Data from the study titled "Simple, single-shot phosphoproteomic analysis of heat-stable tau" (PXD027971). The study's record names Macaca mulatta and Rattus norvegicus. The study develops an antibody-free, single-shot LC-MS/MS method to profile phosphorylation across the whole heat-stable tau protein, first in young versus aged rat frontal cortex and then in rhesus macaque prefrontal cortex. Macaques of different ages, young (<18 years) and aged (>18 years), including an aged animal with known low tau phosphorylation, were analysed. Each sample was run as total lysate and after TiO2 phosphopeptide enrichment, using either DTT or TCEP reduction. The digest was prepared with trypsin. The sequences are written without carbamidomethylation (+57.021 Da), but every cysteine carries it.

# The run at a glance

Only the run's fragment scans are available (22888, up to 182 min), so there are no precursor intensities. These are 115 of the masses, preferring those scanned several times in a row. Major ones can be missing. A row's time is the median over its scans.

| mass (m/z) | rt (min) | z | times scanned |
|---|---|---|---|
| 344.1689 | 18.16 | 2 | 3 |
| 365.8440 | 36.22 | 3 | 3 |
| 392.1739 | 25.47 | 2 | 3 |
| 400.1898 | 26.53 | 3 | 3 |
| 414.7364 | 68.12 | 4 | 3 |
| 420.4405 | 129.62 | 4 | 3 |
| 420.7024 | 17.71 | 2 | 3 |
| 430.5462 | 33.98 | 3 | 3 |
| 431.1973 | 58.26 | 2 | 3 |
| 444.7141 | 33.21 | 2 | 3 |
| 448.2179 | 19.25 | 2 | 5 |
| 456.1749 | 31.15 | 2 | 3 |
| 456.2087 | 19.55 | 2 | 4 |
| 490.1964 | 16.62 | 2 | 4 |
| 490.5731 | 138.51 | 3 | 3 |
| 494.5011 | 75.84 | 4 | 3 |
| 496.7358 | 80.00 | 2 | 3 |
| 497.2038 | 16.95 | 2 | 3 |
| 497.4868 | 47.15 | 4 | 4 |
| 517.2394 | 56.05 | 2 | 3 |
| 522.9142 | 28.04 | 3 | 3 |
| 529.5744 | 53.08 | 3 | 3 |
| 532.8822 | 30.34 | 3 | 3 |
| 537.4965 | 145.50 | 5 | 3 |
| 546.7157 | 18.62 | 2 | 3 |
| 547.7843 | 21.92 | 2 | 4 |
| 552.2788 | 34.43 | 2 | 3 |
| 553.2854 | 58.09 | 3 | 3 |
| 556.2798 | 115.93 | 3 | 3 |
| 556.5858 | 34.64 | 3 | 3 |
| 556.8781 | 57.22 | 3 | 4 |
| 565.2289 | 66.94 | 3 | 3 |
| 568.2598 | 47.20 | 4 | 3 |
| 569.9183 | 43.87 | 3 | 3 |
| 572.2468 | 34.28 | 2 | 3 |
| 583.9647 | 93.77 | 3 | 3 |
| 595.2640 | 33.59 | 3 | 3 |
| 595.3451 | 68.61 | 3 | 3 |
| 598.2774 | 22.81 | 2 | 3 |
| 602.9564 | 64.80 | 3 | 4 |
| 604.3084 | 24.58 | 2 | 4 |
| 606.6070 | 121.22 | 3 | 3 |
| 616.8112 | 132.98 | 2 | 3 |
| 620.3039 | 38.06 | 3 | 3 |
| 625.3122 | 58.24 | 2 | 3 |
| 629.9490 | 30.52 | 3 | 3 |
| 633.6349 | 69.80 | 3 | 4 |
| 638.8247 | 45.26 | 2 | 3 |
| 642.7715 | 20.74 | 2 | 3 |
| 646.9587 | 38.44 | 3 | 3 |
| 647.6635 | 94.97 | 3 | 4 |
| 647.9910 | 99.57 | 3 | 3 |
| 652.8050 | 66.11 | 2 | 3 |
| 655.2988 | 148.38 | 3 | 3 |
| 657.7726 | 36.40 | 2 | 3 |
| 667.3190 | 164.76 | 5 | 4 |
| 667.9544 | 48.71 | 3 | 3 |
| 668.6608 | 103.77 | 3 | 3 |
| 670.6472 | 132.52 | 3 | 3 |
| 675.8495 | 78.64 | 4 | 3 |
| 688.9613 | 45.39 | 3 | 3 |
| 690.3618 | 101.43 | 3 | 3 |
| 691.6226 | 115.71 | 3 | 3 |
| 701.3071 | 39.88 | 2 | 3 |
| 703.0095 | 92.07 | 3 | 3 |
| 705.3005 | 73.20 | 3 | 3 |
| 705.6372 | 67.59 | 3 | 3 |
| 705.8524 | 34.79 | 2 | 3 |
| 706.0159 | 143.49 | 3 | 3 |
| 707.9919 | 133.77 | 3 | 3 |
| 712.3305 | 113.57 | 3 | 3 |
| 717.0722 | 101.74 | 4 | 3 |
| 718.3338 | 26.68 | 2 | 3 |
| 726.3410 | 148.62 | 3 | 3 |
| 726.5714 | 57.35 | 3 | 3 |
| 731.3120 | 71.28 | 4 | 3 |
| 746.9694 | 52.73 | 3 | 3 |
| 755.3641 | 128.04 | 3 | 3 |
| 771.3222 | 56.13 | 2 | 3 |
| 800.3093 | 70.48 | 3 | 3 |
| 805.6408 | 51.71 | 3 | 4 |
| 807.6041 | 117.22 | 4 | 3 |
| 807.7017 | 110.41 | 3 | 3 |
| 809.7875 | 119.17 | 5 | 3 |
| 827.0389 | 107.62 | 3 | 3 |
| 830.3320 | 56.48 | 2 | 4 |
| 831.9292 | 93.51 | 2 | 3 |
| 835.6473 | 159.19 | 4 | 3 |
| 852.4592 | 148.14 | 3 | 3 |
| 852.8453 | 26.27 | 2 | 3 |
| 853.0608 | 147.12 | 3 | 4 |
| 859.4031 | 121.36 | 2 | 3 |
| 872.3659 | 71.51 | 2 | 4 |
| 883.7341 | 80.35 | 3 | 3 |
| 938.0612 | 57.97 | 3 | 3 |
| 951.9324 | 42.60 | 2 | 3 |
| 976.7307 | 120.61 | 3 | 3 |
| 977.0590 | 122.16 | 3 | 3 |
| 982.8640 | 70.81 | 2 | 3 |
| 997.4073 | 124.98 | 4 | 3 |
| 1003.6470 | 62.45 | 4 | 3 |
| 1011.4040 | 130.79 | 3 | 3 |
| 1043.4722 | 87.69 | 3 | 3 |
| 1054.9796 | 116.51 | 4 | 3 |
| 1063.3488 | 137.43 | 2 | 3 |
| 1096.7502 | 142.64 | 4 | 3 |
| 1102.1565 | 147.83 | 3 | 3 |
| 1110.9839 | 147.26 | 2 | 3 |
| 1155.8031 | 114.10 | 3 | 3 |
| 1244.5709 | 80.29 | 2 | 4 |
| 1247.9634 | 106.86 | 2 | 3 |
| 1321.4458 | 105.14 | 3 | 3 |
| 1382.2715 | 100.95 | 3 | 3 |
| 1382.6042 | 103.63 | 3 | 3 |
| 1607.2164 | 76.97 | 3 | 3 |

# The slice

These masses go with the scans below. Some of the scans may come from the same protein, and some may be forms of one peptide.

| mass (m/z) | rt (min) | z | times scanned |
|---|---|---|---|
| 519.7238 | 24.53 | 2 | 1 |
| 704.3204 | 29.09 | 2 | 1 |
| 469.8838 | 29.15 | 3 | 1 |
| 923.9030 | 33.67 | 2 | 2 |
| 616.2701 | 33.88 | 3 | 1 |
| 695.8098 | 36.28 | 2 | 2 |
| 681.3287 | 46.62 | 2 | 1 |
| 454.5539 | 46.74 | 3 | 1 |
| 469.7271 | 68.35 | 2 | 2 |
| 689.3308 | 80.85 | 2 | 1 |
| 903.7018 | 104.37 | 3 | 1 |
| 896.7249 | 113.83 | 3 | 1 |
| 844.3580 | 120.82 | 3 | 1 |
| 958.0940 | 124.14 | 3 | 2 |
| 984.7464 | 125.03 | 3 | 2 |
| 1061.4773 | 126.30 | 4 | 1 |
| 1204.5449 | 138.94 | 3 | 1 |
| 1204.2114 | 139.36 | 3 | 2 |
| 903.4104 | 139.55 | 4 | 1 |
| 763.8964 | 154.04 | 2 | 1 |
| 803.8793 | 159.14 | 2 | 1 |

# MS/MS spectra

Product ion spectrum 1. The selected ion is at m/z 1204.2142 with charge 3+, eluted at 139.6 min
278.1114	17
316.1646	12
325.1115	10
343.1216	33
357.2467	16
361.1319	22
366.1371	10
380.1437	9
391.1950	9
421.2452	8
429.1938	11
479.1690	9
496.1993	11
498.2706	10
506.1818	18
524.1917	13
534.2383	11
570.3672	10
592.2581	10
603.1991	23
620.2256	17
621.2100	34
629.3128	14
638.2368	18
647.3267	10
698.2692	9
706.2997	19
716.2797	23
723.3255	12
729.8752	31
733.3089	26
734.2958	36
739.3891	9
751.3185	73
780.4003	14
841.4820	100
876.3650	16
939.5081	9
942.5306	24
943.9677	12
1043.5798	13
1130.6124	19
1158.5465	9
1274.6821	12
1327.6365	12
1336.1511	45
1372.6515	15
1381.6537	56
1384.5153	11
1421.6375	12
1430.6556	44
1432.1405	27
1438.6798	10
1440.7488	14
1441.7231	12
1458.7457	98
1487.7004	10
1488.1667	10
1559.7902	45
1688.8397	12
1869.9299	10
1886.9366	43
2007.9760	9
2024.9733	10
Best candidate: SGSEYNLPAFMSLCS[+79.9663]PTETPSGSSTTPSSGRPLK, favoured, 65% or SGSEYNLPAFMS[+79.9663]LCSPTETPSGSSTTPSSGRPLK, outside chance, 25%
The doubt is over which residue is modified.
Peak assignments, taking the likeliest candidate: y3 at 357.2467, y5 at 570.3672, y8 at 841.4820, y8 2+ at 421.2452, y9 at 942.5306, y10 at 1043.5798, y11 at 1130.6124, y15 at 1458.7457, y15 2+ at 729.8752, y16 at 1559.7902, y16 2+ at 780.4003, y17 at 1688.8397, y19 at 1886.9366, y19 2+ at 943.9677, b4 at 361.1319, b5 at 524.1917, b6 at 638.2368, b7 at 751.3185, y13-NH3 2+ at 629.3128, y15-H2O at 1440.7488, y15-NH3 at 1441.7231, y23-H3PO4 2+ at 1158.5465, y27-H3PO4 2+ at 1381.6537, y27-H2O 2+ at 1421.6375, b4-H2O at 343.1216, b5-H2O at 506.1818, b6-H2O at 620.2256, b6-NH3 at 621.2100, b7-H2O at 733.3089, b7-NH3 at 734.2958, a5 at 496.1993, a7 at 723.3255, int. YN at 278.1114, int. PAF at 316.1646, int. SEY at 380.1437, int. YNL at 391.1950, int. PTET at 429.1938, int. PAFMS at 534.2383

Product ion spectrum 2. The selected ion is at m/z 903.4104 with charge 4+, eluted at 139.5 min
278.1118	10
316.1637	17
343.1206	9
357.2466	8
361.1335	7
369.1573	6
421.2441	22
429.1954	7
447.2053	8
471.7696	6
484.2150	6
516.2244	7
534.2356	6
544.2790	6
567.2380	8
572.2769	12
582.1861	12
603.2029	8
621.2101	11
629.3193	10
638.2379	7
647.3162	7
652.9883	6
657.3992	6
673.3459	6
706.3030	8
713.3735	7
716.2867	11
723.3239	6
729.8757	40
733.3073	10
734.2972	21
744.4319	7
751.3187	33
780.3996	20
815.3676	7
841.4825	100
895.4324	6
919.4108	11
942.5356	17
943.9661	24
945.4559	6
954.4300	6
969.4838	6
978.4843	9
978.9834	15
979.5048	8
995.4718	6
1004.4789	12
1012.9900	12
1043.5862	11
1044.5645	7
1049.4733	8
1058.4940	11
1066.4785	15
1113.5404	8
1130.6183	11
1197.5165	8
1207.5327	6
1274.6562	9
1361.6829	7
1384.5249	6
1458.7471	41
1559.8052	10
Best candidate: SGSEYNLPAFMSLCS[+79.9663]PTETPSGSSTTPSSGRPLK, secure, 98%
Peak assignments: y3 at 357.2466, y6 at 657.3992, y7 at 744.4319, y8 at 841.4825, y8 2+ at 421.2441, y9 at 942.5356, y9 2+ at 471.7696, y10 at 1043.5862, y11 at 1130.6183, y13 at 1274.6562, y14 at 1361.6829, y15 at 1458.7471, y15 2+ at 729.8757, y16 at 1559.8052, y16 2+ at 780.3996, y19 2+ at 943.9661, y23 2+ at 1207.5327, b4 at 361.1335, b6 at 638.2379, b7 at 751.3187, b9 at 919.4108, b10 at 1066.4785, b11 at 1197.5165, y13-NH3 2+ at 629.3193, y20-H3PO4 2+ at 978.4843, y21-H3PO4 2+ at 1058.4940, b4-H2O at 343.1206, b6-NH3 at 621.2101, b7-H2O at 733.3073, b7-NH3 at 734.2972, a7 at 723.3239, int. YN at 278.1118, int. PAF at 316.1637, int. PTET at 429.1954, int. PAFM at 447.2053, int. PAFMS at 534.2356, int. PAFMSL at 647.3162, y20-H3PO4 2+ isotope at 978.9834

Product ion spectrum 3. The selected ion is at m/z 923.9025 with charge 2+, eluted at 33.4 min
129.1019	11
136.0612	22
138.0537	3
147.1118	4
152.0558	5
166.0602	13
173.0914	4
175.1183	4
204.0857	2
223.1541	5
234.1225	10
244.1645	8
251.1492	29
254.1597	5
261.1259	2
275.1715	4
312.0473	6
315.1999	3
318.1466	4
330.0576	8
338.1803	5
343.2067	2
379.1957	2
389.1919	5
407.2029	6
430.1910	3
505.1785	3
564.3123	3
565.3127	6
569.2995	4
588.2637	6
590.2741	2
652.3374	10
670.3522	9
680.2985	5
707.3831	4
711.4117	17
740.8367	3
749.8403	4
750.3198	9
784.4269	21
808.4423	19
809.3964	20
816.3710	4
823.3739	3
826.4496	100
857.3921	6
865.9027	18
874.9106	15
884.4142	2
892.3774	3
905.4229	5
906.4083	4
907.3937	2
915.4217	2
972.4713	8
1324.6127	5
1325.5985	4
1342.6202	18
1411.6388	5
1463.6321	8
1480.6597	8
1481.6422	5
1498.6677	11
Best candidate: IHSS[+79.9663]PSADRPEGEEQK, secure, 99%
Peak assignments: y1 at 147.1118, y2 at 275.1715, y5 at 590.2741, y7 at 816.3710, y8 at 972.4713, y12 at 1342.6202, b2 at 251.1492, b3 at 338.1803, b4 at 505.1785, y1-H2O at 129.1019, y12-H2O at 1324.6127, y12-NH3 at 1325.5985, y13-H3PO4 at 1411.6388, y14-H3PO4 at 1498.6677, y14-H3PO4 2+ at 749.8403, b4-H3PO4 at 407.2029, a2 at 223.1541, precursor-H3PO4 2+ at 874.9106

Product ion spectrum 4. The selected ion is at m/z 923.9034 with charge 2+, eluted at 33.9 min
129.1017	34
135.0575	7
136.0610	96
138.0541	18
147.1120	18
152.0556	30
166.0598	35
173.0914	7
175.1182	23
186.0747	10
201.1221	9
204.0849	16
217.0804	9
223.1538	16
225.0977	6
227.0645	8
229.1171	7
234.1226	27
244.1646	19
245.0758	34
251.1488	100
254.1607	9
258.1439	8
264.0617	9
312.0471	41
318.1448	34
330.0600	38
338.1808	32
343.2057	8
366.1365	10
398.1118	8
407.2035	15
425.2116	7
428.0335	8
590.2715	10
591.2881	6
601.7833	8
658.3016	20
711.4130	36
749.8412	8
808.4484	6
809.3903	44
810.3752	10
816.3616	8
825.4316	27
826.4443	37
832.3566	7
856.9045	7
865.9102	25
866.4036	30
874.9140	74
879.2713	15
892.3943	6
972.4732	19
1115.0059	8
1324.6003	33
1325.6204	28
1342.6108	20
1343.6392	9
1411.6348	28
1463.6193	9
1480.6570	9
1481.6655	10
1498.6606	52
The same precursor as scan 3. The peaks in common include that scan's b2, b3, y1, y5, y7, y8 and y12.
Best candidate: IHSS[+79.9663]PSADRPEGEEQK, uncertain, 60% or IHSSPS[+79.9663]ADRPEGEEQK, uncertain, 40%
The doubt is over which residue is modified.
Peak assignments, taking the likeliest candidate: y1 at 147.1120, y5 at 590.2715, y7 at 816.3616, y8 at 972.4732, y12 at 1342.6108, b2 at 251.1488, b3 at 338.1808, y1-H2O at 129.1017, y2-NH3 at 258.1439, y12-H2O at 1324.6003, y13-H3PO4 at 1411.6348, y14-H3PO4 at 1498.6606, y14-H3PO4 2+ at 749.8412, b4-H3PO4 at 407.2035, b6-H3PO4 at 591.2881, a2 at 223.1538, precursor-H3PO4 2+ at 874.9140

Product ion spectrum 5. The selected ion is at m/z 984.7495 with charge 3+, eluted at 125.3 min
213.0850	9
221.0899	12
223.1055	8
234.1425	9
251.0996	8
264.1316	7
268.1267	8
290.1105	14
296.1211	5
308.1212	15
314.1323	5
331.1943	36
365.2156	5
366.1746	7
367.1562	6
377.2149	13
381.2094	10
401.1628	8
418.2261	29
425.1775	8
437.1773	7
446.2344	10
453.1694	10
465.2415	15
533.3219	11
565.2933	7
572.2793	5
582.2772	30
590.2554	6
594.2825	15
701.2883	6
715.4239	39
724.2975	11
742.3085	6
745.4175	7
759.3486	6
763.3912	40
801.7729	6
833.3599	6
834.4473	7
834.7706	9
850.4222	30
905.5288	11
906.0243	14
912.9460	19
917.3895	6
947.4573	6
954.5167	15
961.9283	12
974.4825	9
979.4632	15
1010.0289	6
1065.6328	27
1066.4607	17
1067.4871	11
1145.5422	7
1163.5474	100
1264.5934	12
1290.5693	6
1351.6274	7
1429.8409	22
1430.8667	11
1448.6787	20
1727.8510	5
Best candidate: GYSYFTGSS[+79.9663]PPLS[+79.9663]PSTPSESPTFSPSK, favoured, 75% or GYSYFTGS[+79.9663]SPPLS[+79.9663]PSTPSESPTFSPSK, outside chance, 15% or GYSYFT[+79.9663]GSSPPLS[+79.9663]PSTPSESPTFSPSK, outside chance, 10%
The doubt is over which residue is modified.
Peak assignments, taking the likeliest candidate: y2 at 234.1425, y3 at 331.1943, y4 at 418.2261, y5 at 565.2933, y7 at 763.3912, y8 at 850.4222, y9 at 979.4632, y11 at 1163.5474, y11 2+ at 582.2772, y12 at 1264.5934, y13 at 1351.6274, y14 at 1448.6787, y18 2+ at 961.9283, b2 at 221.0899, b3 at 308.1212, y11-H2O at 1145.5422, y15-H3PO4 2+ at 759.3486, y18-H3PO4 2+ at 912.9460, b3-H2O at 290.1105, b4-H2O at 453.1694, b6-H2O at 701.2883, int. YS-CO at 223.1055, int. YS at 251.0996, int. PSE-H2O at 296.1211, int. PSE at 314.1323, int. PSES at 401.1628

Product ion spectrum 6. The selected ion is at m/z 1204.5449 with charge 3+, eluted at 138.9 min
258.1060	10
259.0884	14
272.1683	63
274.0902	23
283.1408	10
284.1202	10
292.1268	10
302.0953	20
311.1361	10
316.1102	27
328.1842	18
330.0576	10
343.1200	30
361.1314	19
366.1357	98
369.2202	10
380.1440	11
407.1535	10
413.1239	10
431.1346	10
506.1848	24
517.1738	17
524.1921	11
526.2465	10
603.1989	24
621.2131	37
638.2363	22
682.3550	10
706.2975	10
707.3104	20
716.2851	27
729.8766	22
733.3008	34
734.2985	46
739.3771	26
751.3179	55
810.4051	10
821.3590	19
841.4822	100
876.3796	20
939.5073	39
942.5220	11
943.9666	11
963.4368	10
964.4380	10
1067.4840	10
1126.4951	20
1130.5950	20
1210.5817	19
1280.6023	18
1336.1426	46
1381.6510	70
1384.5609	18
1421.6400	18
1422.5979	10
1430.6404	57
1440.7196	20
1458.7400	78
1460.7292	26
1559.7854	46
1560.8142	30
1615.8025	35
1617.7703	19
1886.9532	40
Best candidate: SGSEYNLPAFMSLCS[+79.9663]PTETPSGSSTTPSSGRPLK picked at isotope +1, uncertain, 55% or SGSEYNLPAFMS[+79.9663]LCSPTETPSGSSTTPSSGRPLK picked at isotope +1, outside chance, 35%
The doubt is over which residue is modified.
Peak assignments, taking the likeliest candidate: y8 at 841.4822, y9 at 942.5220, y11 at 1130.5950, y15 at 1458.7400, y15 2+ at 729.8766, y16 at 1559.7854, y19 2+ at 943.9666, y27 2+ at 1430.6404, b4 at 361.1314, b5 at 524.1921, b6 at 638.2363, b7 at 751.3179, y15-H2O at 1440.7196, y27-H3PO4 2+ at 1381.6510, y27-H2O 2+ at 1421.6400, b4-H2O at 343.1200, b5-H2O at 506.1848, b6-NH3 at 621.2131, b7-H2O at 733.3008, b7-NH3 at 734.2985, int. SEY at 380.1440, int. EYN at 407.1535, int. PTETP at 526.2465

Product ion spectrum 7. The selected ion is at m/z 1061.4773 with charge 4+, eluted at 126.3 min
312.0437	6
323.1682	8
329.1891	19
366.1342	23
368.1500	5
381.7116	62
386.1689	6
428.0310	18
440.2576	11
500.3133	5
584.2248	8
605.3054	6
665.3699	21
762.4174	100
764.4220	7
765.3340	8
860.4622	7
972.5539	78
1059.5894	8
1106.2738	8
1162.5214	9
Best candidate: EQQDTAESSDDFGSQLRHDYVEDSSEGGLSPLPPQPPAR picked at isotope +1, uncertain, 45% or EQQDTAESSDDFGSQ[+0.9840]LRHDYVEDSSEGGLSPLPPQPPAR, outside chance, 10% or none of these, uncertain, 45%
A deamidated peptide is hard to tell from a heavier isotope of the unmodified one.
Peak assignments, taking the likeliest candidate: y4 at 440.2576, y6 at 665.3699, y7 at 762.4174, y7 2+ at 381.7116, y9 at 972.5539, y10 at 1059.5894, b3 at 386.1689, b3-H2O at 368.1500, b5-H2O at 584.2248, int. PPQ at 323.1682

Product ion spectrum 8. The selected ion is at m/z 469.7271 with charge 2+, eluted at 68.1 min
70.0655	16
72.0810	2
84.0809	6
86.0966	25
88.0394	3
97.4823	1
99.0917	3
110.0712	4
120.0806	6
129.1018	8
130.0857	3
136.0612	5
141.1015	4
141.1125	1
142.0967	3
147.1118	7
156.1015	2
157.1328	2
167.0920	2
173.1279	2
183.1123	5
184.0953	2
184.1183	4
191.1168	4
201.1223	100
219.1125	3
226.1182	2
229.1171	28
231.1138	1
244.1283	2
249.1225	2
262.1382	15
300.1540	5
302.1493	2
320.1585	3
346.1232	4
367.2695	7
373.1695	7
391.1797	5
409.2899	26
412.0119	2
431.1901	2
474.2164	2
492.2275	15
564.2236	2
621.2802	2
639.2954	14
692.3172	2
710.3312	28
Best candidate: DLAFTEDK, secure, 99%
Peak assignments: y1 at 147.1118, y2 at 262.1382, y3 at 391.1797, y4 at 492.2275, y5 at 639.2954, y6 at 710.3312, b2 at 229.1171, b3 at 300.1540, y1-H2O at 129.1018, y1-NH3 at 130.0857, y2-H2O at 244.1283, y3-H2O at 373.1695, y4-H2O at 474.2164, y5-H2O at 621.2802, y6-H2O at 692.3172, a1 at 88.0394, a2 at 201.1223, int. AF-CO at 191.1168, int. AF at 219.1125, int. FT-H2O at 231.1138, int. FT at 249.1225, int. AFT-H2O at 302.1493, int. AFT at 320.1585, int. TED at 346.1232, imm. K-NH3 at 84.0809, imm. L/I at 86.0966, imm. F at 120.0806

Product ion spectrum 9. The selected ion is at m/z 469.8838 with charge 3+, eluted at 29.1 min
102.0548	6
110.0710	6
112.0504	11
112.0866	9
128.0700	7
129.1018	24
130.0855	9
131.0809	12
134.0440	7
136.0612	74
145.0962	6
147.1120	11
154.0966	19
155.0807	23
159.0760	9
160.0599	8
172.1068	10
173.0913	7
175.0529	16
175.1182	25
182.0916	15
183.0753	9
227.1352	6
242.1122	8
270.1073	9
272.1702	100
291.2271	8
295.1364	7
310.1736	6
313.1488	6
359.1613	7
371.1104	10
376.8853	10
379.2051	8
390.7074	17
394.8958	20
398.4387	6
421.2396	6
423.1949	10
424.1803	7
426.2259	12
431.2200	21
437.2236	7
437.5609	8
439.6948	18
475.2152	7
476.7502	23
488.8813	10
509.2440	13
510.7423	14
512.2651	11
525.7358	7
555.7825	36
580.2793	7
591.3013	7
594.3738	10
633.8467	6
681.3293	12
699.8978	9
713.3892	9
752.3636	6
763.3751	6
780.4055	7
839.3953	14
Best candidate: QASATAPGRES[+79.9663]PR, secure, 99%
Peak assignments: y1 at 175.1182, y2 at 272.1702, y7 2+ at 439.6948, y8 2+ at 475.2152, y9 2+ at 525.7358, y7-H3PO4 at 780.4055, y7-H3PO4 2+ at 390.7074, y8-H3PO4 2+ at 426.2259, y9-H3PO4 2+ at 476.7502, y10-H3PO4 2+ at 512.2651, y11-H3PO4 2+ at 555.7825, y12-H3PO4 2+ at 591.3013, b2-H2O at 182.0916, b2-NH3 at 183.0753, b3-NH3 at 270.1073, a2 at 172.1068, precursor-H3PO4 3+ at 437.2236, imm. E at 102.0548, imm. R-NH3 at 112.0866, precursor-H3PO4 3+ isotope at 437.5609

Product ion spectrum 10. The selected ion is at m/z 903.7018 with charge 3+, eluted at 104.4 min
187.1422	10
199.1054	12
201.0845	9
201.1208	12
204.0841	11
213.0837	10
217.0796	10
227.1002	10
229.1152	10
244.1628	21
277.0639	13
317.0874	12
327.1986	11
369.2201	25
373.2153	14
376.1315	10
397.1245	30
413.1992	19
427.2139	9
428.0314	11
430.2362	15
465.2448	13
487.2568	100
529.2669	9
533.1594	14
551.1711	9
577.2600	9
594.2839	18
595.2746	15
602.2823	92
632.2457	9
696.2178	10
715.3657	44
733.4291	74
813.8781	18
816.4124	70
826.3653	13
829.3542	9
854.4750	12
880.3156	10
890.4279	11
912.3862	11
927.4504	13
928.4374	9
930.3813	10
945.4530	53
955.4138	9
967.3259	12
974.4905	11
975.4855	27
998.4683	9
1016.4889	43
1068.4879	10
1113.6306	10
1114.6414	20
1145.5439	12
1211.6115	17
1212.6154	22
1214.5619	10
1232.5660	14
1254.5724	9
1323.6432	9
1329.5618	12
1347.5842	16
Best candidate: SSCSEYSPSPS[+79.9663]LDSEAETLDGGPTR, probable, 85% or SSCSEYS[+79.9663]PSPSLDSEAETLDGGPTR, outside chance, 5%
The doubt is over which residue is modified.
Peak assignments, taking the likeliest candidate: y3 at 373.2153, y4 at 430.2362, y5 at 487.2568, y6 at 602.2823, y7 at 715.3657, y8 at 816.4124, y9 at 945.4530, y10 at 1016.4889, y12 at 1232.5660, y13 at 1347.5842, b5 at 551.1711, y9-H2O at 927.4504, y12-H2O at 1214.5619, y16-H3PO4 2+ at 813.8781, b3-H2O at 317.0874, b5-H2O at 533.1594, b6-H2O at 696.2178, int. PT at 199.1054, int. EA at 201.0845, int. LD-CO at 201.1208, int. SE at 217.0796, int. LD at 229.1152

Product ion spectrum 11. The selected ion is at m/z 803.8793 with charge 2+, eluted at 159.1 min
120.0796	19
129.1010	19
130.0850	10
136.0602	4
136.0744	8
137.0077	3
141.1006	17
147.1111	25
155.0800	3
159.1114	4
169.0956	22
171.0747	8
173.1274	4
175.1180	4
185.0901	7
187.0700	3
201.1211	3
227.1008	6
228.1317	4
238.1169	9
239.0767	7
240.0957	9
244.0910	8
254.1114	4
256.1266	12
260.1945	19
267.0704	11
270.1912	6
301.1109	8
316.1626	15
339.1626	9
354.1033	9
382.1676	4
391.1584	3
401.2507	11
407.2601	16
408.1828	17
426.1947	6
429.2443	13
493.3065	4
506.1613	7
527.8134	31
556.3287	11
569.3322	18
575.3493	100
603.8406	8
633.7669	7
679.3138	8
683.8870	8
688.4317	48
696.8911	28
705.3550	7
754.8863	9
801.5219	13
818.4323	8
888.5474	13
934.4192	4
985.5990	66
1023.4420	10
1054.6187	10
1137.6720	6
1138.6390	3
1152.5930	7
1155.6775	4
Best candidate: S[+79.9663]VSTS[+79.9663]PSILPAFLK, secure, 98%
Peak assignments: y1 at 147.1111, y2 at 260.1945, y3 at 407.2601, y5 at 575.3493, y6 at 688.4317, y7 at 801.5219, y8 at 888.5474, y9 at 985.5990, y9 2+ at 493.3065, y10 at 1152.5930, b2 at 267.0704, b3 at 354.1033, y1-H2O at 129.1010, y1-NH3 at 130.0850, y10-H3PO4 at 1054.6187, y10-H3PO4 2+ at 527.8134, y11-H3PO4 at 1155.6775, b2-H3PO4 at 169.0956, b3-H3PO4 at 256.1266, b9-H3PO4 at 934.4192, a2 at 239.0767, precursor-H3PO4 2+ at 754.8863, int. SI-CO at 173.1274, int. PS at 185.0901, int. SI at 201.1211, int. PAF at 316.1626, int. LPAF at 429.2443, imm. F at 120.0796

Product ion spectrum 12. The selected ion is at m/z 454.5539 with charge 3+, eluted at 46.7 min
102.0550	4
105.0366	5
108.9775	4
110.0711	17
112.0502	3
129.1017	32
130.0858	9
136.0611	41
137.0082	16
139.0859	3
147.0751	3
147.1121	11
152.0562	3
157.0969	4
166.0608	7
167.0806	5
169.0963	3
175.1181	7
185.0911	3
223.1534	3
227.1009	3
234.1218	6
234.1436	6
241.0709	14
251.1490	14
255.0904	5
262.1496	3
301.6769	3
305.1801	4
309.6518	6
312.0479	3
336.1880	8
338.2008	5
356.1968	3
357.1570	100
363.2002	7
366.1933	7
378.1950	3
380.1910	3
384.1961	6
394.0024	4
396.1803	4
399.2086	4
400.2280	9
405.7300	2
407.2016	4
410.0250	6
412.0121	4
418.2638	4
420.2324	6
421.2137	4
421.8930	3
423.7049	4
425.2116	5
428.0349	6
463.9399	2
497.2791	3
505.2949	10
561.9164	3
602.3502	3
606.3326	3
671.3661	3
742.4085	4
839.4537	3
Best candidate: LHSSPAS[+79.9663]PSLASK, secure, 99%
Peak assignments: y1 at 147.1121, y2 at 234.1436, y3 at 305.1801, y4 at 418.2638, y5 at 505.2949, y6 at 602.3502, y6 2+ at 301.6769, b2 at 251.1490, b4 at 425.2116, y1-H2O at 129.1017, y1-NH3 at 130.0858, y7-H3PO4 at 671.3661, y7-H3PO4 2+ at 336.1880, y8-H3PO4 at 742.4085, y9-H3PO4 at 839.4537, y9-H3PO4 2+ at 420.2324, b4-H2O at 407.2016, b8-H3PO4 2+ at 380.1910, b9-H3PO4 2+ at 423.7049, a2 at 223.1534, precursor-H3PO4 3+ at 421.8930, imm. H at 110.0711

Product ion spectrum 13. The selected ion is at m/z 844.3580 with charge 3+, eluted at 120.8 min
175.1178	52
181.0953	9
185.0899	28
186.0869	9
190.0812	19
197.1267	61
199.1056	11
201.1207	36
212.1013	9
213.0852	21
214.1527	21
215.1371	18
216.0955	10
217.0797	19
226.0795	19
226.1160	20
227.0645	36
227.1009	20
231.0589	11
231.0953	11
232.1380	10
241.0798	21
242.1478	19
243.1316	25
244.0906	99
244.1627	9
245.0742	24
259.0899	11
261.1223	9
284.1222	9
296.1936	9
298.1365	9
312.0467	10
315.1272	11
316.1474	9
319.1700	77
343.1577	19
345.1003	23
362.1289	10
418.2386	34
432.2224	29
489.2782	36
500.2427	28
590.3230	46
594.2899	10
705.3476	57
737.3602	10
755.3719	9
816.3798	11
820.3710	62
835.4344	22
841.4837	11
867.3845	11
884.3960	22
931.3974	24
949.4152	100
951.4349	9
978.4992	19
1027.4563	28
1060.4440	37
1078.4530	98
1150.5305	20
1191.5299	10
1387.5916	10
Best candidate: QILEMS[+79.9663]AEEDNLEEDDTAVSGR, secure, 99%
Peak assignments: y1 at 175.1178, y2 at 232.1380, y3 at 319.1700, y4 at 418.2386, y5 at 489.2782, y6 at 590.3230, y7 at 705.3476, y8 at 820.3710, y9 at 949.4152, y10 at 1078.4530, y11 at 1191.5299, b2 at 242.1478, y9-H2O at 931.3974, y10-H2O at 1060.4440, b7-H3PO4 at 755.3719, a2 at 214.1527, int. LE-CO at 215.1371, int. DT at 217.0797, int. ED-H2O at 227.0645, int. DD at 231.0589, int. EE-CO at 231.0953, int. EE-H2O at 241.0798, int. LE at 243.1316, int. ED at 245.0742, int. EE at 259.0899, int. DNL at 343.1577

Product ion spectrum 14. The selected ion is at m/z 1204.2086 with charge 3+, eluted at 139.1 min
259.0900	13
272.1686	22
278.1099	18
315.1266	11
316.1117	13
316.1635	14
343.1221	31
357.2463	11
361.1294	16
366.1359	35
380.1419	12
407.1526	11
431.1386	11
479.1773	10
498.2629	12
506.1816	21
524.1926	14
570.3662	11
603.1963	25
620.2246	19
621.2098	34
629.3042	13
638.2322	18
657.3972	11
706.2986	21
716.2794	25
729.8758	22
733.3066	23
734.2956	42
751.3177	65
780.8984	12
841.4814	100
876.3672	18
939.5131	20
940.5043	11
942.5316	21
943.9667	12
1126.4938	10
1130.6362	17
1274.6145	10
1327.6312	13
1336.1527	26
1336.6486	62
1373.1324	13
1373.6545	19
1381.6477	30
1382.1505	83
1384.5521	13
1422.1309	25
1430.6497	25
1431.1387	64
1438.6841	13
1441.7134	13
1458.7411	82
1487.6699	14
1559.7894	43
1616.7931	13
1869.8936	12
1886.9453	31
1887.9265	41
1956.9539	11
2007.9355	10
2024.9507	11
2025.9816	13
The same neutral mass as scan 2, in a different charge state and at about the same time. Recurring here: that scan's y3, y6, y8, y9, y15, y15 2+, y16 and y19 2+.
Best candidate: SGSEYNLPAFMSLCS[+79.9663]PTETPSGSSTTPSSGRPLK, uncertain, 60% or SGSEYNLPAFMS[+79.9663]LCSPTETPSGSSTTPSSGRPLK, outside chance, 30%
The doubt is over which residue is modified.
Peak assignments, taking the likeliest candidate: y3 at 357.2463, y5 at 570.3662, y6 at 657.3972, y8 at 841.4814, y9 at 942.5316, y15 at 1458.7411, y15 2+ at 729.8758, y16 at 1559.7894, y19 at 1886.9453, y19 2+ at 943.9667, y27 2+ at 1430.6497, b4 at 361.1294, b5 at 524.1926, b6 at 638.2322, b7 at 751.3177, y15-NH3 at 1441.7134, y19-NH3 at 1869.8936, y27-H3PO4 2+ at 1381.6477, y27-NH3 2+ at 1422.1309, b4-H2O at 343.1221, b5-H2O at 506.1816, b6-H2O at 620.2246, b6-NH3 at 621.2098, b7-H2O at 733.3066, b7-NH3 at 734.2956, int. YN at 278.1099, int. PAF at 316.1635, int. SEY at 380.1419, int. EYN at 407.1526, y27-H3PO4 2+ isotope at 1382.1505

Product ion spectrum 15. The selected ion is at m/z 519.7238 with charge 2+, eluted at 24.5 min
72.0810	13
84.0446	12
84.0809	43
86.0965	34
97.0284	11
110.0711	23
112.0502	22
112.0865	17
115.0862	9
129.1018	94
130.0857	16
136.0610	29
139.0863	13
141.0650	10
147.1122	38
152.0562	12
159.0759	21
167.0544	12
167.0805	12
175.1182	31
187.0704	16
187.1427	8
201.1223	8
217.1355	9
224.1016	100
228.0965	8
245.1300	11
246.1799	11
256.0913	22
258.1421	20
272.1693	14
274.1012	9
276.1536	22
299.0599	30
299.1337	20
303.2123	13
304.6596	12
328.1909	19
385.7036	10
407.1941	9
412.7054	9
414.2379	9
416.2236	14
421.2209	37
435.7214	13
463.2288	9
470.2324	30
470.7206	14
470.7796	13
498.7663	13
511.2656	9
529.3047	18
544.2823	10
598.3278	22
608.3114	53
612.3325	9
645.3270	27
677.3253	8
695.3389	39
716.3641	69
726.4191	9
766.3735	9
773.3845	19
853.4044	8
Best candidate: S[+79.9663]PGATQSGPR picked at isotope +1, secure, 99%
Peak assignments: y1 at 175.1182, y2 at 272.1693, y4 at 416.2236, y5 at 544.2823, y6 at 645.3270, y7 at 716.3641, y8 at 773.3845, y9 2+ at 435.7214, y9-NH3 at 853.4044, b2-H3PO4 at 167.0805, b3-H3PO4 at 224.1016, precursor-H3PO4 2+ at 470.2324, imm. Q-NH3 at 84.0446, imm. R-NH3 at 112.0865

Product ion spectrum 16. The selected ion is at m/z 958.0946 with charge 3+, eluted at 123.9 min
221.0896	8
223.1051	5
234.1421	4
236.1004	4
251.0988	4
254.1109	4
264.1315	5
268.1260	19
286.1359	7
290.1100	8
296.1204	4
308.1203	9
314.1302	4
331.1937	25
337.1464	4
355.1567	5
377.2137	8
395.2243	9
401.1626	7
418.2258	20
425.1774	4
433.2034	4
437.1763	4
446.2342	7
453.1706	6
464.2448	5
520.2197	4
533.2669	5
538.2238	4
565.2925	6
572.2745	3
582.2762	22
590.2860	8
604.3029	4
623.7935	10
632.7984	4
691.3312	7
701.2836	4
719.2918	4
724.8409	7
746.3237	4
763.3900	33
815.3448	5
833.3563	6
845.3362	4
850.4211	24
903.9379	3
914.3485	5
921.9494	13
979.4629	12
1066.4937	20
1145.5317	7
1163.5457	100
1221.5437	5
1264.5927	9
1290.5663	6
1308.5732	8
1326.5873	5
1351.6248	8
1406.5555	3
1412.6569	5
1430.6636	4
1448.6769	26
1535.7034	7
Best candidate: GYSYFTGSS[+79.9663]PPLSPSTPSESPTFSPSK, favoured, 75% or GYSYFTGS[+79.9663]SPPLSPSTPSESPTFSPSK, outside chance, 20%
The doubt is over which residue is modified.
Peak assignments, taking the likeliest candidate: y2 at 234.1421, y3 at 331.1937, y4 at 418.2258, y5 at 565.2925, y7 at 763.3900, y8 at 850.4211, y9 at 979.4629, y10 at 1066.4937, y11 at 1163.5457, y11 2+ at 582.2762, y12 at 1264.5927, y12 2+ at 632.7984, y13 at 1351.6248, y14 at 1448.6769, y14 2+ at 724.8409, y15 at 1535.7034, y18 2+ at 921.9494, y25 2+ at 1326.5873, b2 at 221.0896, b3 at 308.1203, b6 at 719.2918, y11-H2O at 1145.5317, y12-H2O 2+ at 623.7935, y14-H2O at 1430.6636, b3-H2O at 290.1100, b4-H2O at 453.1706, b6-H2O at 701.2836, b8-H2O at 845.3362, b13-H2O at 1406.5555, int. YS-CO at 223.1051, int. YS at 251.0988, int. PST-H2O at 268.1260, int. PST at 286.1359, int. PSE-H2O at 296.1204, int. PSE at 314.1302, int. PPLS at 395.2243, int. PSES at 401.1626, int. SPTF at 433.2034

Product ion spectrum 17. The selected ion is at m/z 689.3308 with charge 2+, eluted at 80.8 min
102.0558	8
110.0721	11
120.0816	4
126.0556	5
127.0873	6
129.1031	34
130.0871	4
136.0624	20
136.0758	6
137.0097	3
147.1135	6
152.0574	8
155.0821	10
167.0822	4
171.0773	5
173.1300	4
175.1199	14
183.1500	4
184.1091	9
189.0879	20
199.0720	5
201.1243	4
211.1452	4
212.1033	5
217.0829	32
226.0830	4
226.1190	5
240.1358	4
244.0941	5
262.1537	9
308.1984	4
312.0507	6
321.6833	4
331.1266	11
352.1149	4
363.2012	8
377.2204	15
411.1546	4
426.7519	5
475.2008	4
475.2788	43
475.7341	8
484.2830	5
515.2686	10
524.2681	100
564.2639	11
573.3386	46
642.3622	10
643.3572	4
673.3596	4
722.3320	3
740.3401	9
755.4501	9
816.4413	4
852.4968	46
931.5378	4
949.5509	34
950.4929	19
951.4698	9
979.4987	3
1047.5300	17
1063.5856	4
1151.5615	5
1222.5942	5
Best candidate: SENPPLS[+79.9663]PLTSR, probable, 90%
Peak assignments: y1 at 175.1199, y2 at 262.1537, y3 at 363.2012, y5 at 573.3386, y6 at 740.3401, y9 at 1047.5300, y9 2+ at 524.2681, b2 at 217.0829, b3 at 331.1266, y6-H3PO4 at 642.3622, y6-H2O at 722.3320, y6-H3PO4 2+ at 321.6833, y7-H3PO4 at 755.4501, y8-H3PO4 at 852.4968, y8-H3PO4 2+ at 426.7519, y9-H3PO4 at 949.5509, y9-H3PO4 2+ at 475.2788, y10-H3PO4 at 1063.5856, b2-H2O at 199.0720, b4-NH3 at 411.1546, a2 at 189.0879, int. PL-CO at 183.1500, int. NP-CO at 184.1091, int. PL at 211.1452, int. NP at 212.1033, int. EN-H2O at 226.0830, int. EN at 244.0941, int. PPL at 308.1984, int. PPLS[+79.9663] at 475.2008, imm. E at 102.0558

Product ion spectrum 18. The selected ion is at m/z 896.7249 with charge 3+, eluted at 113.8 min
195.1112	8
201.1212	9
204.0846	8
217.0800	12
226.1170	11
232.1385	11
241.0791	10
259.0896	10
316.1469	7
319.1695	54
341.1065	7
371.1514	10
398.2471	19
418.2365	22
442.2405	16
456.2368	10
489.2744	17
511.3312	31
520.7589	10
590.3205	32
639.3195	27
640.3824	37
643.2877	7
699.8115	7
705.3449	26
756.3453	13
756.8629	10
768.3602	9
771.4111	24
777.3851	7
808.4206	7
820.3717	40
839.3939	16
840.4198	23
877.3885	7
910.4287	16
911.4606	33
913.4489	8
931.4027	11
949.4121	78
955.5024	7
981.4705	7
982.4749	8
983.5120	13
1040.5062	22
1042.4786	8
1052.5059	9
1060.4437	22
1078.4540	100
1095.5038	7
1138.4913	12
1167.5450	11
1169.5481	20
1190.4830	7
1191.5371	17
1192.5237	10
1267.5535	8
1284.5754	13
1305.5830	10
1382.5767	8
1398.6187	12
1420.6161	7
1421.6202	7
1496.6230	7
Best candidate: RQILEMS[+79.9663]AEEDNLEEDDTAVSGR picked at isotope +1, secure, 99%
Peak assignments: y2 at 232.1385, y3 at 319.1695, y4 at 418.2365, y5 at 489.2744, y6 at 590.3205, y7 at 705.3449, y8 at 820.3717, y9 at 949.4121, y10 at 1078.4540, y11 at 1191.5371, y12 at 1305.5830, y13 at 1420.6161, b3 at 398.2471, b4 at 511.3312, b6 at 771.4111, b9 at 1138.4913, y9-H2O at 931.4027, y10-H2O at 1060.4437, b8-H3PO4 at 911.4606, b8-H3PO4 2+ at 456.2368, b9-H3PO4 at 1040.5062, b9-H3PO4 2+ at 520.7589, b10-H3PO4 at 1169.5481, b11-H3PO4 at 1284.5754, b12-H3PO4 at 1398.6187, b12-H3PO4 2+ at 699.8115, int. DT at 217.0800, int. EE-H2O at 241.0791, int. EE at 259.0896, y13 isotope at 1421.6202

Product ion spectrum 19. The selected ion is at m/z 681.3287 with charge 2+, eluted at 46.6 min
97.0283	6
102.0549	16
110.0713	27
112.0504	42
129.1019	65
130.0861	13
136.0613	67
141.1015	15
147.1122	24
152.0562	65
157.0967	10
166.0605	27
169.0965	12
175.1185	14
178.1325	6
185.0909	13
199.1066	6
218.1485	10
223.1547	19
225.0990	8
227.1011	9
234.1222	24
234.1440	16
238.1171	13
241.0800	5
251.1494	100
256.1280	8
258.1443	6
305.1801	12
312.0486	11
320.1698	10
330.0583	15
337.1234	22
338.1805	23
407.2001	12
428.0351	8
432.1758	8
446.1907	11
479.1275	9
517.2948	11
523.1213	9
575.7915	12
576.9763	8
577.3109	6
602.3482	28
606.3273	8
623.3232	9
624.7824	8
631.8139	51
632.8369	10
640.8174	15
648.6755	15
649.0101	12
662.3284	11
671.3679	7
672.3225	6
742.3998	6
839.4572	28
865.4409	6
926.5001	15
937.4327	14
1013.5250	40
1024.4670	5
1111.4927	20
Same neutral mass as scan 12, in a different charge state and at about the same time. The peaks in common include that scan's b2, y1, y2, y3 and y6.
Best candidate: LHSSPAS[+79.9663]PSLASK, secure, 98%
Peak assignments: y1 at 147.1122, y2 at 234.1440, y3 at 305.1801, y6 at 602.3482, y9 at 937.4327, y10 at 1024.4670, y11 at 1111.4927, y12 2+ at 624.7824, b2 at 251.1494, b3 at 338.1805, y1-H2O at 129.1019, y1-NH3 at 130.0861, y7-H3PO4 at 671.3679, y8-H3PO4 at 742.3998, y9-H3PO4 at 839.4572, y11-H3PO4 at 1013.5250, y12-H3PO4 2+ at 575.7915, b3-H2O at 320.1698, b4-H2O at 407.2001, b7-H3PO4 at 662.3284, a2 at 223.1547, precursor-H2O 2+ at 672.3225, int. SPA-H2O at 238.1171, int. SPA at 256.1280, imm. H at 110.0713

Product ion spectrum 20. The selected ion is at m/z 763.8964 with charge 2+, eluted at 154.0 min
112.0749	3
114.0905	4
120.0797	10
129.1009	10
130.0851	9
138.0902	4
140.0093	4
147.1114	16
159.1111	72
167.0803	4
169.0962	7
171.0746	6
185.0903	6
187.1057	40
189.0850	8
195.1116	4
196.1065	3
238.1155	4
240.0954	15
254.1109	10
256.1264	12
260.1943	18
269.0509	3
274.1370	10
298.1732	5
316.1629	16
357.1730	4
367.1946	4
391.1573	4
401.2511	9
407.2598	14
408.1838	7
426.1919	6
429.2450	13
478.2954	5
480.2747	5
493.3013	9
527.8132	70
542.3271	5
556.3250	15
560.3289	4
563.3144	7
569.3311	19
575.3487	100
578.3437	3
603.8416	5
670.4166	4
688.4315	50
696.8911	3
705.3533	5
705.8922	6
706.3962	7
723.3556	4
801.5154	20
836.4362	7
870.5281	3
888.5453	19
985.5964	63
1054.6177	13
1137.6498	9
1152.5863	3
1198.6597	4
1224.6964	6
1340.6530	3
Compared with scan 11, the neutral mass is about 79.97 Da lighter. Recurring here: scan 11's y3, y5, y6, y7, y8, y9, y9 2+ and y10. Moved by the same mass: scan 11's b2 to 187.1057, b3 to 274.1370.
Best candidate: SVSTS[+79.9663]PSILPAFLK, secure, 99%
Peak assignments: y1 at 147.1114, y2 at 260.1943, y3 at 407.2598, y4 at 478.2954, y5 at 575.3487, y6 at 688.4315, y7 at 801.5154, y8 at 888.5453, y9 at 985.5964, y9 2+ at 493.3013, y10 at 1152.5863, b2 at 187.1057, b3 at 274.1370, y1-H2O at 129.1009, y1-NH3 at 130.0851, y8-H2O at 870.5281, y10-H3PO4 at 1054.6177, y10-H3PO4 2+ at 527.8132, b2-H2O at 169.0962, b3-H2O at 256.1264, b4-H2O at 357.1730, a2 at 159.1111, int. PS-H2O at 167.0803, int. ST-H2O at 171.0746, int. PS at 185.0903, int. ST at 189.0850, int. TS[+79.9663] at 269.0509, int. PSI at 298.1732, int. PAF at 316.1629, int. LPAF at 429.2450, imm. F at 120.0797

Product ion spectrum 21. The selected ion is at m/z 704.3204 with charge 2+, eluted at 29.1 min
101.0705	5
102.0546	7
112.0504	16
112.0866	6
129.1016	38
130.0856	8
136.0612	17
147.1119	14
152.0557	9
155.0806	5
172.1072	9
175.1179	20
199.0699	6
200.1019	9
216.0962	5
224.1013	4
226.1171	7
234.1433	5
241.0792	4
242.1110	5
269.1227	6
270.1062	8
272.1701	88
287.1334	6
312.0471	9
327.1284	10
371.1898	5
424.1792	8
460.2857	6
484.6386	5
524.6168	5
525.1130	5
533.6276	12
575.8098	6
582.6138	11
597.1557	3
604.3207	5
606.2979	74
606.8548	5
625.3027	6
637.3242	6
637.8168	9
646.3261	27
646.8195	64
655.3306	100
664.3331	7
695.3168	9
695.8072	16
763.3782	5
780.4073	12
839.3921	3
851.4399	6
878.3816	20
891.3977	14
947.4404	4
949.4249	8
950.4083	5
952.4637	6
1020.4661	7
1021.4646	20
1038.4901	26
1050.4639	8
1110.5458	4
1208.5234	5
Best candidate: QASATAPGRES[+79.9663]PR, secure, 99%
Peak assignments: y1 at 175.1179, y2 at 272.1701, y7 at 878.3816, y8 at 949.4249, y9 at 1050.4639, b2 at 200.1019, b3 at 287.1334, y7-H3PO4 at 780.4073, y8-H3PO4 at 851.4399, b3-H2O at 269.1227, b3-NH3 at 270.1062, b11-H3PO4 at 1038.4901, a1 at 101.0705, a2 at 172.1072, precursor-H3PO4 2+ at 655.3306, precursor-H2O 2+ at 695.3168, precursor-NH3 2+ at 695.8072, int. PG at 155.0806, int. APG at 226.1171, imm. E at 102.0546, imm. R-NH3 at 112.0866

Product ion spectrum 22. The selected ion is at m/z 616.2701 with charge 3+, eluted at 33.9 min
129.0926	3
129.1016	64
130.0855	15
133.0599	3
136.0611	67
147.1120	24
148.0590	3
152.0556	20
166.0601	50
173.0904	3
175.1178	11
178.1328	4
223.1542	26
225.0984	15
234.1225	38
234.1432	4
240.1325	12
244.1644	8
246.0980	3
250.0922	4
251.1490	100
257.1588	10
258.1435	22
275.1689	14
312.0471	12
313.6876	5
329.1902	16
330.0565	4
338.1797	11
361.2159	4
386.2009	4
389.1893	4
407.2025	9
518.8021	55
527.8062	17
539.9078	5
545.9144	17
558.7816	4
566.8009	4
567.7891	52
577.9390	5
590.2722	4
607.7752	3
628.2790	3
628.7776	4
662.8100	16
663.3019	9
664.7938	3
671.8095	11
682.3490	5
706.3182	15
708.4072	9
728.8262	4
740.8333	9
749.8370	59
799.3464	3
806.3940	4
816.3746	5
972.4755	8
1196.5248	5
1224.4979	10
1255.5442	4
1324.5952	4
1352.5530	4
Same neutral mass as scan 3, in a different charge state and at about the same time. The peaks in common include scan 3's b2, b3, y1, y2, y5, y7 and y8.
Best candidate: IHSS[+79.9663]PSADRPEGEEQK, probable, 85% or IHSSPS[+79.9663]ADRPEGEEQK, outside chance, 10%
The doubt is over which residue is modified.
Peak assignments, taking the likeliest candidate: y1 at 147.1120, y2 at 275.1689, y5 at 590.2722, y7 at 816.3746, y8 at 972.4755, y12 2+ at 671.8095, b2 at 251.1490, b3 at 338.1797, y1-H2O at 129.1016, y1-NH3 at 130.0855, y2-H2O at 257.1588, y2-NH3 at 258.1435, y3-H2O at 386.2009, y7-NH3 at 799.3464, y12-H2O at 1324.5952, y12-H2O 2+ at 662.8100, y12-NH3 2+ at 663.3019, y13-H3PO4 2+ at 706.3182, y14-H3PO4 2+ at 749.8370, b4-H3PO4 at 407.2025, a2 at 223.1542

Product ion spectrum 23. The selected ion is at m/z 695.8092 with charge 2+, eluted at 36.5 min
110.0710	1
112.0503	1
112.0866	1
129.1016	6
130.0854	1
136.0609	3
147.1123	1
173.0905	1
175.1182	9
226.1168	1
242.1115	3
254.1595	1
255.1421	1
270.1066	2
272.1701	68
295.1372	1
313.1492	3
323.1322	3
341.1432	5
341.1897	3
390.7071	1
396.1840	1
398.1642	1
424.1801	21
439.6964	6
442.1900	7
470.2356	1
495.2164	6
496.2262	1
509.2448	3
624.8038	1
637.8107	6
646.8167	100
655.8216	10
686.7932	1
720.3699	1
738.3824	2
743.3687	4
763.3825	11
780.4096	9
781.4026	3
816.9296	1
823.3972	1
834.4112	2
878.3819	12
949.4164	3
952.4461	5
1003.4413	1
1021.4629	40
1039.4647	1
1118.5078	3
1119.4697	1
Relative to scan 21, the neutral mass is about 17.02 Da lighter. The peaks in common include scan 21's y1, y2, y7 and y8. Moved by the same mass: that scan's b3 to 270.1066.
Best candidate: [-17.0265]-QASATAPGRES[+79.9663]PR, secure, 99%
Peak assignments: y1 at 175.1182, y2 at 272.1701, y7 at 878.3819, y7 2+ at 439.6964, y8 at 949.4164, b3 at 270.1066, b4 at 341.1432, b5 at 442.1900, b9 at 823.3972, b10 at 952.4461, y2-H2O at 254.1595, y2-NH3 at 255.1421, y3-H3PO4 at 341.1897, y4-H3PO4 at 470.2356, y7-H3PO4 at 780.4096, y7-H3PO4 2+ at 390.7071, b4-H2O at 323.1322, b5-H2O at 424.1801, b6-H2O at 495.2164, b11-H3PO4 at 1021.4629, b12-H3PO4 at 1118.5078, a3 at 242.1115, a4 at 313.1492, precursor-H3PO4 2+ at 646.8167, precursor-H2O 2+ at 686.7932, int. AT at 173.0905, int. APG at 226.1168, imm. R-NH3 at 112.0866

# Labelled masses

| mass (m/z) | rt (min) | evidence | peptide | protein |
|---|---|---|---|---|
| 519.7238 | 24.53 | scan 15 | S[+79.9663]PGATQSGPR picked at isotope +1 | Bsn |
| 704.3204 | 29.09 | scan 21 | QASATAPGRES[+79.9663]PR | Bsn |
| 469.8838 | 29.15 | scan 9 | QASATAPGRES[+79.9663]PR | Bsn |
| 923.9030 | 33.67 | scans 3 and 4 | IHSS[+79.9663]PSADRPEGEEQK | Gprin3 |
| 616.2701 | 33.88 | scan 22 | IHSS[+79.9663]PSADRPEGEEQK (site uncertain) | Gprin3 |
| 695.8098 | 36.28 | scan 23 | [-17.0265]-QASATAPGRES[+79.9663]PR | Bsn |
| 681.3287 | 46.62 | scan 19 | LHSSPAS[+79.9663]PSLASK | Bsn |
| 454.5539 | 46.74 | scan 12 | LHSSPAS[+79.9663]PSLASK | Bsn |
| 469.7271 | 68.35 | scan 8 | DLAFTEDK | Bsn |
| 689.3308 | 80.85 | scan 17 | SENPPLS[+79.9663]PLTSR | Gprin3 |
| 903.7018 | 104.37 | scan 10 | SSCSEYSPSPS[+79.9663]LDSEAETLDGGPTR (site uncertain) | Bsn |
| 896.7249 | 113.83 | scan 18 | RQILEMS[+79.9663]AEEDNLEEDDTAVSGR picked at isotope +1 | Bsn |
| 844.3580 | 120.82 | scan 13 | QILEMS[+79.9663]AEEDNLEEDDTAVSGR | Bsn |
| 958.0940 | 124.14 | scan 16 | GYSYFTGSS[+79.9663]PPLSPSTPSESPTFSPSK (site uncertain) | Bsn |
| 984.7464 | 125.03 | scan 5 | GYSYFTGSS[+79.9663]PPLS[+79.9663]PSTPSESPTFSPSK (site uncertain) | Bsn |
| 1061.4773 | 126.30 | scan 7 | EQQDTAESSDDFGSQLRHDYVEDSSEGGLSPLPPQPPAR picked at isotope +1 (only a guess) | Bsn, if the peptide is right |
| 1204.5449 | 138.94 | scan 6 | SGSEYNLPAFMSLCS[+79.9663]PTETPSGSSTTPSSGRPLK picked at isotope +1 (site uncertain) | Bsn |
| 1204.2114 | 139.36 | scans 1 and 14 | SGSEYNLPAFMSLCS[+79.9663]PTETPSGSSTTPSSGRPLK (site uncertain) | Bsn |
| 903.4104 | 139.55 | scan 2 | SGSEYNLPAFMSLCS[+79.9663]PTETPSGSSTTPSSGRPLK | Bsn |
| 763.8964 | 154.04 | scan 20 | SVSTS[+79.9663]PSILPAFLK | Gprin3 |
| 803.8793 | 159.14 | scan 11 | S[+79.9663]VSTS[+79.9663]PSILPAFLK | Gprin3 |

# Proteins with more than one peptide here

- Scans 1, 2, 5, 6, 8, 9, 10, 12, 13, 14, 15, 16, 18, 19, 21 and 23: 9 peptides of Protein bassoon (Bsn, O88778, Rattus norvegicus). These scans cover residues 95-107, 265-274, 841-863, 1116-1140, 1144-1177, 1273-1280, 1352-1364 and 1462-1488 of its 3938 residues. Scan 7 may belong here too.
- Scans 3, 4, 11, 17, 20 and 22: 3 peptides of GPRIN family member 3 (Gprin3, A0ABK0LZG4, Rattus norvegicus). These scans cover residues 256-271, 307-318 and 377-390 of its 812 residues.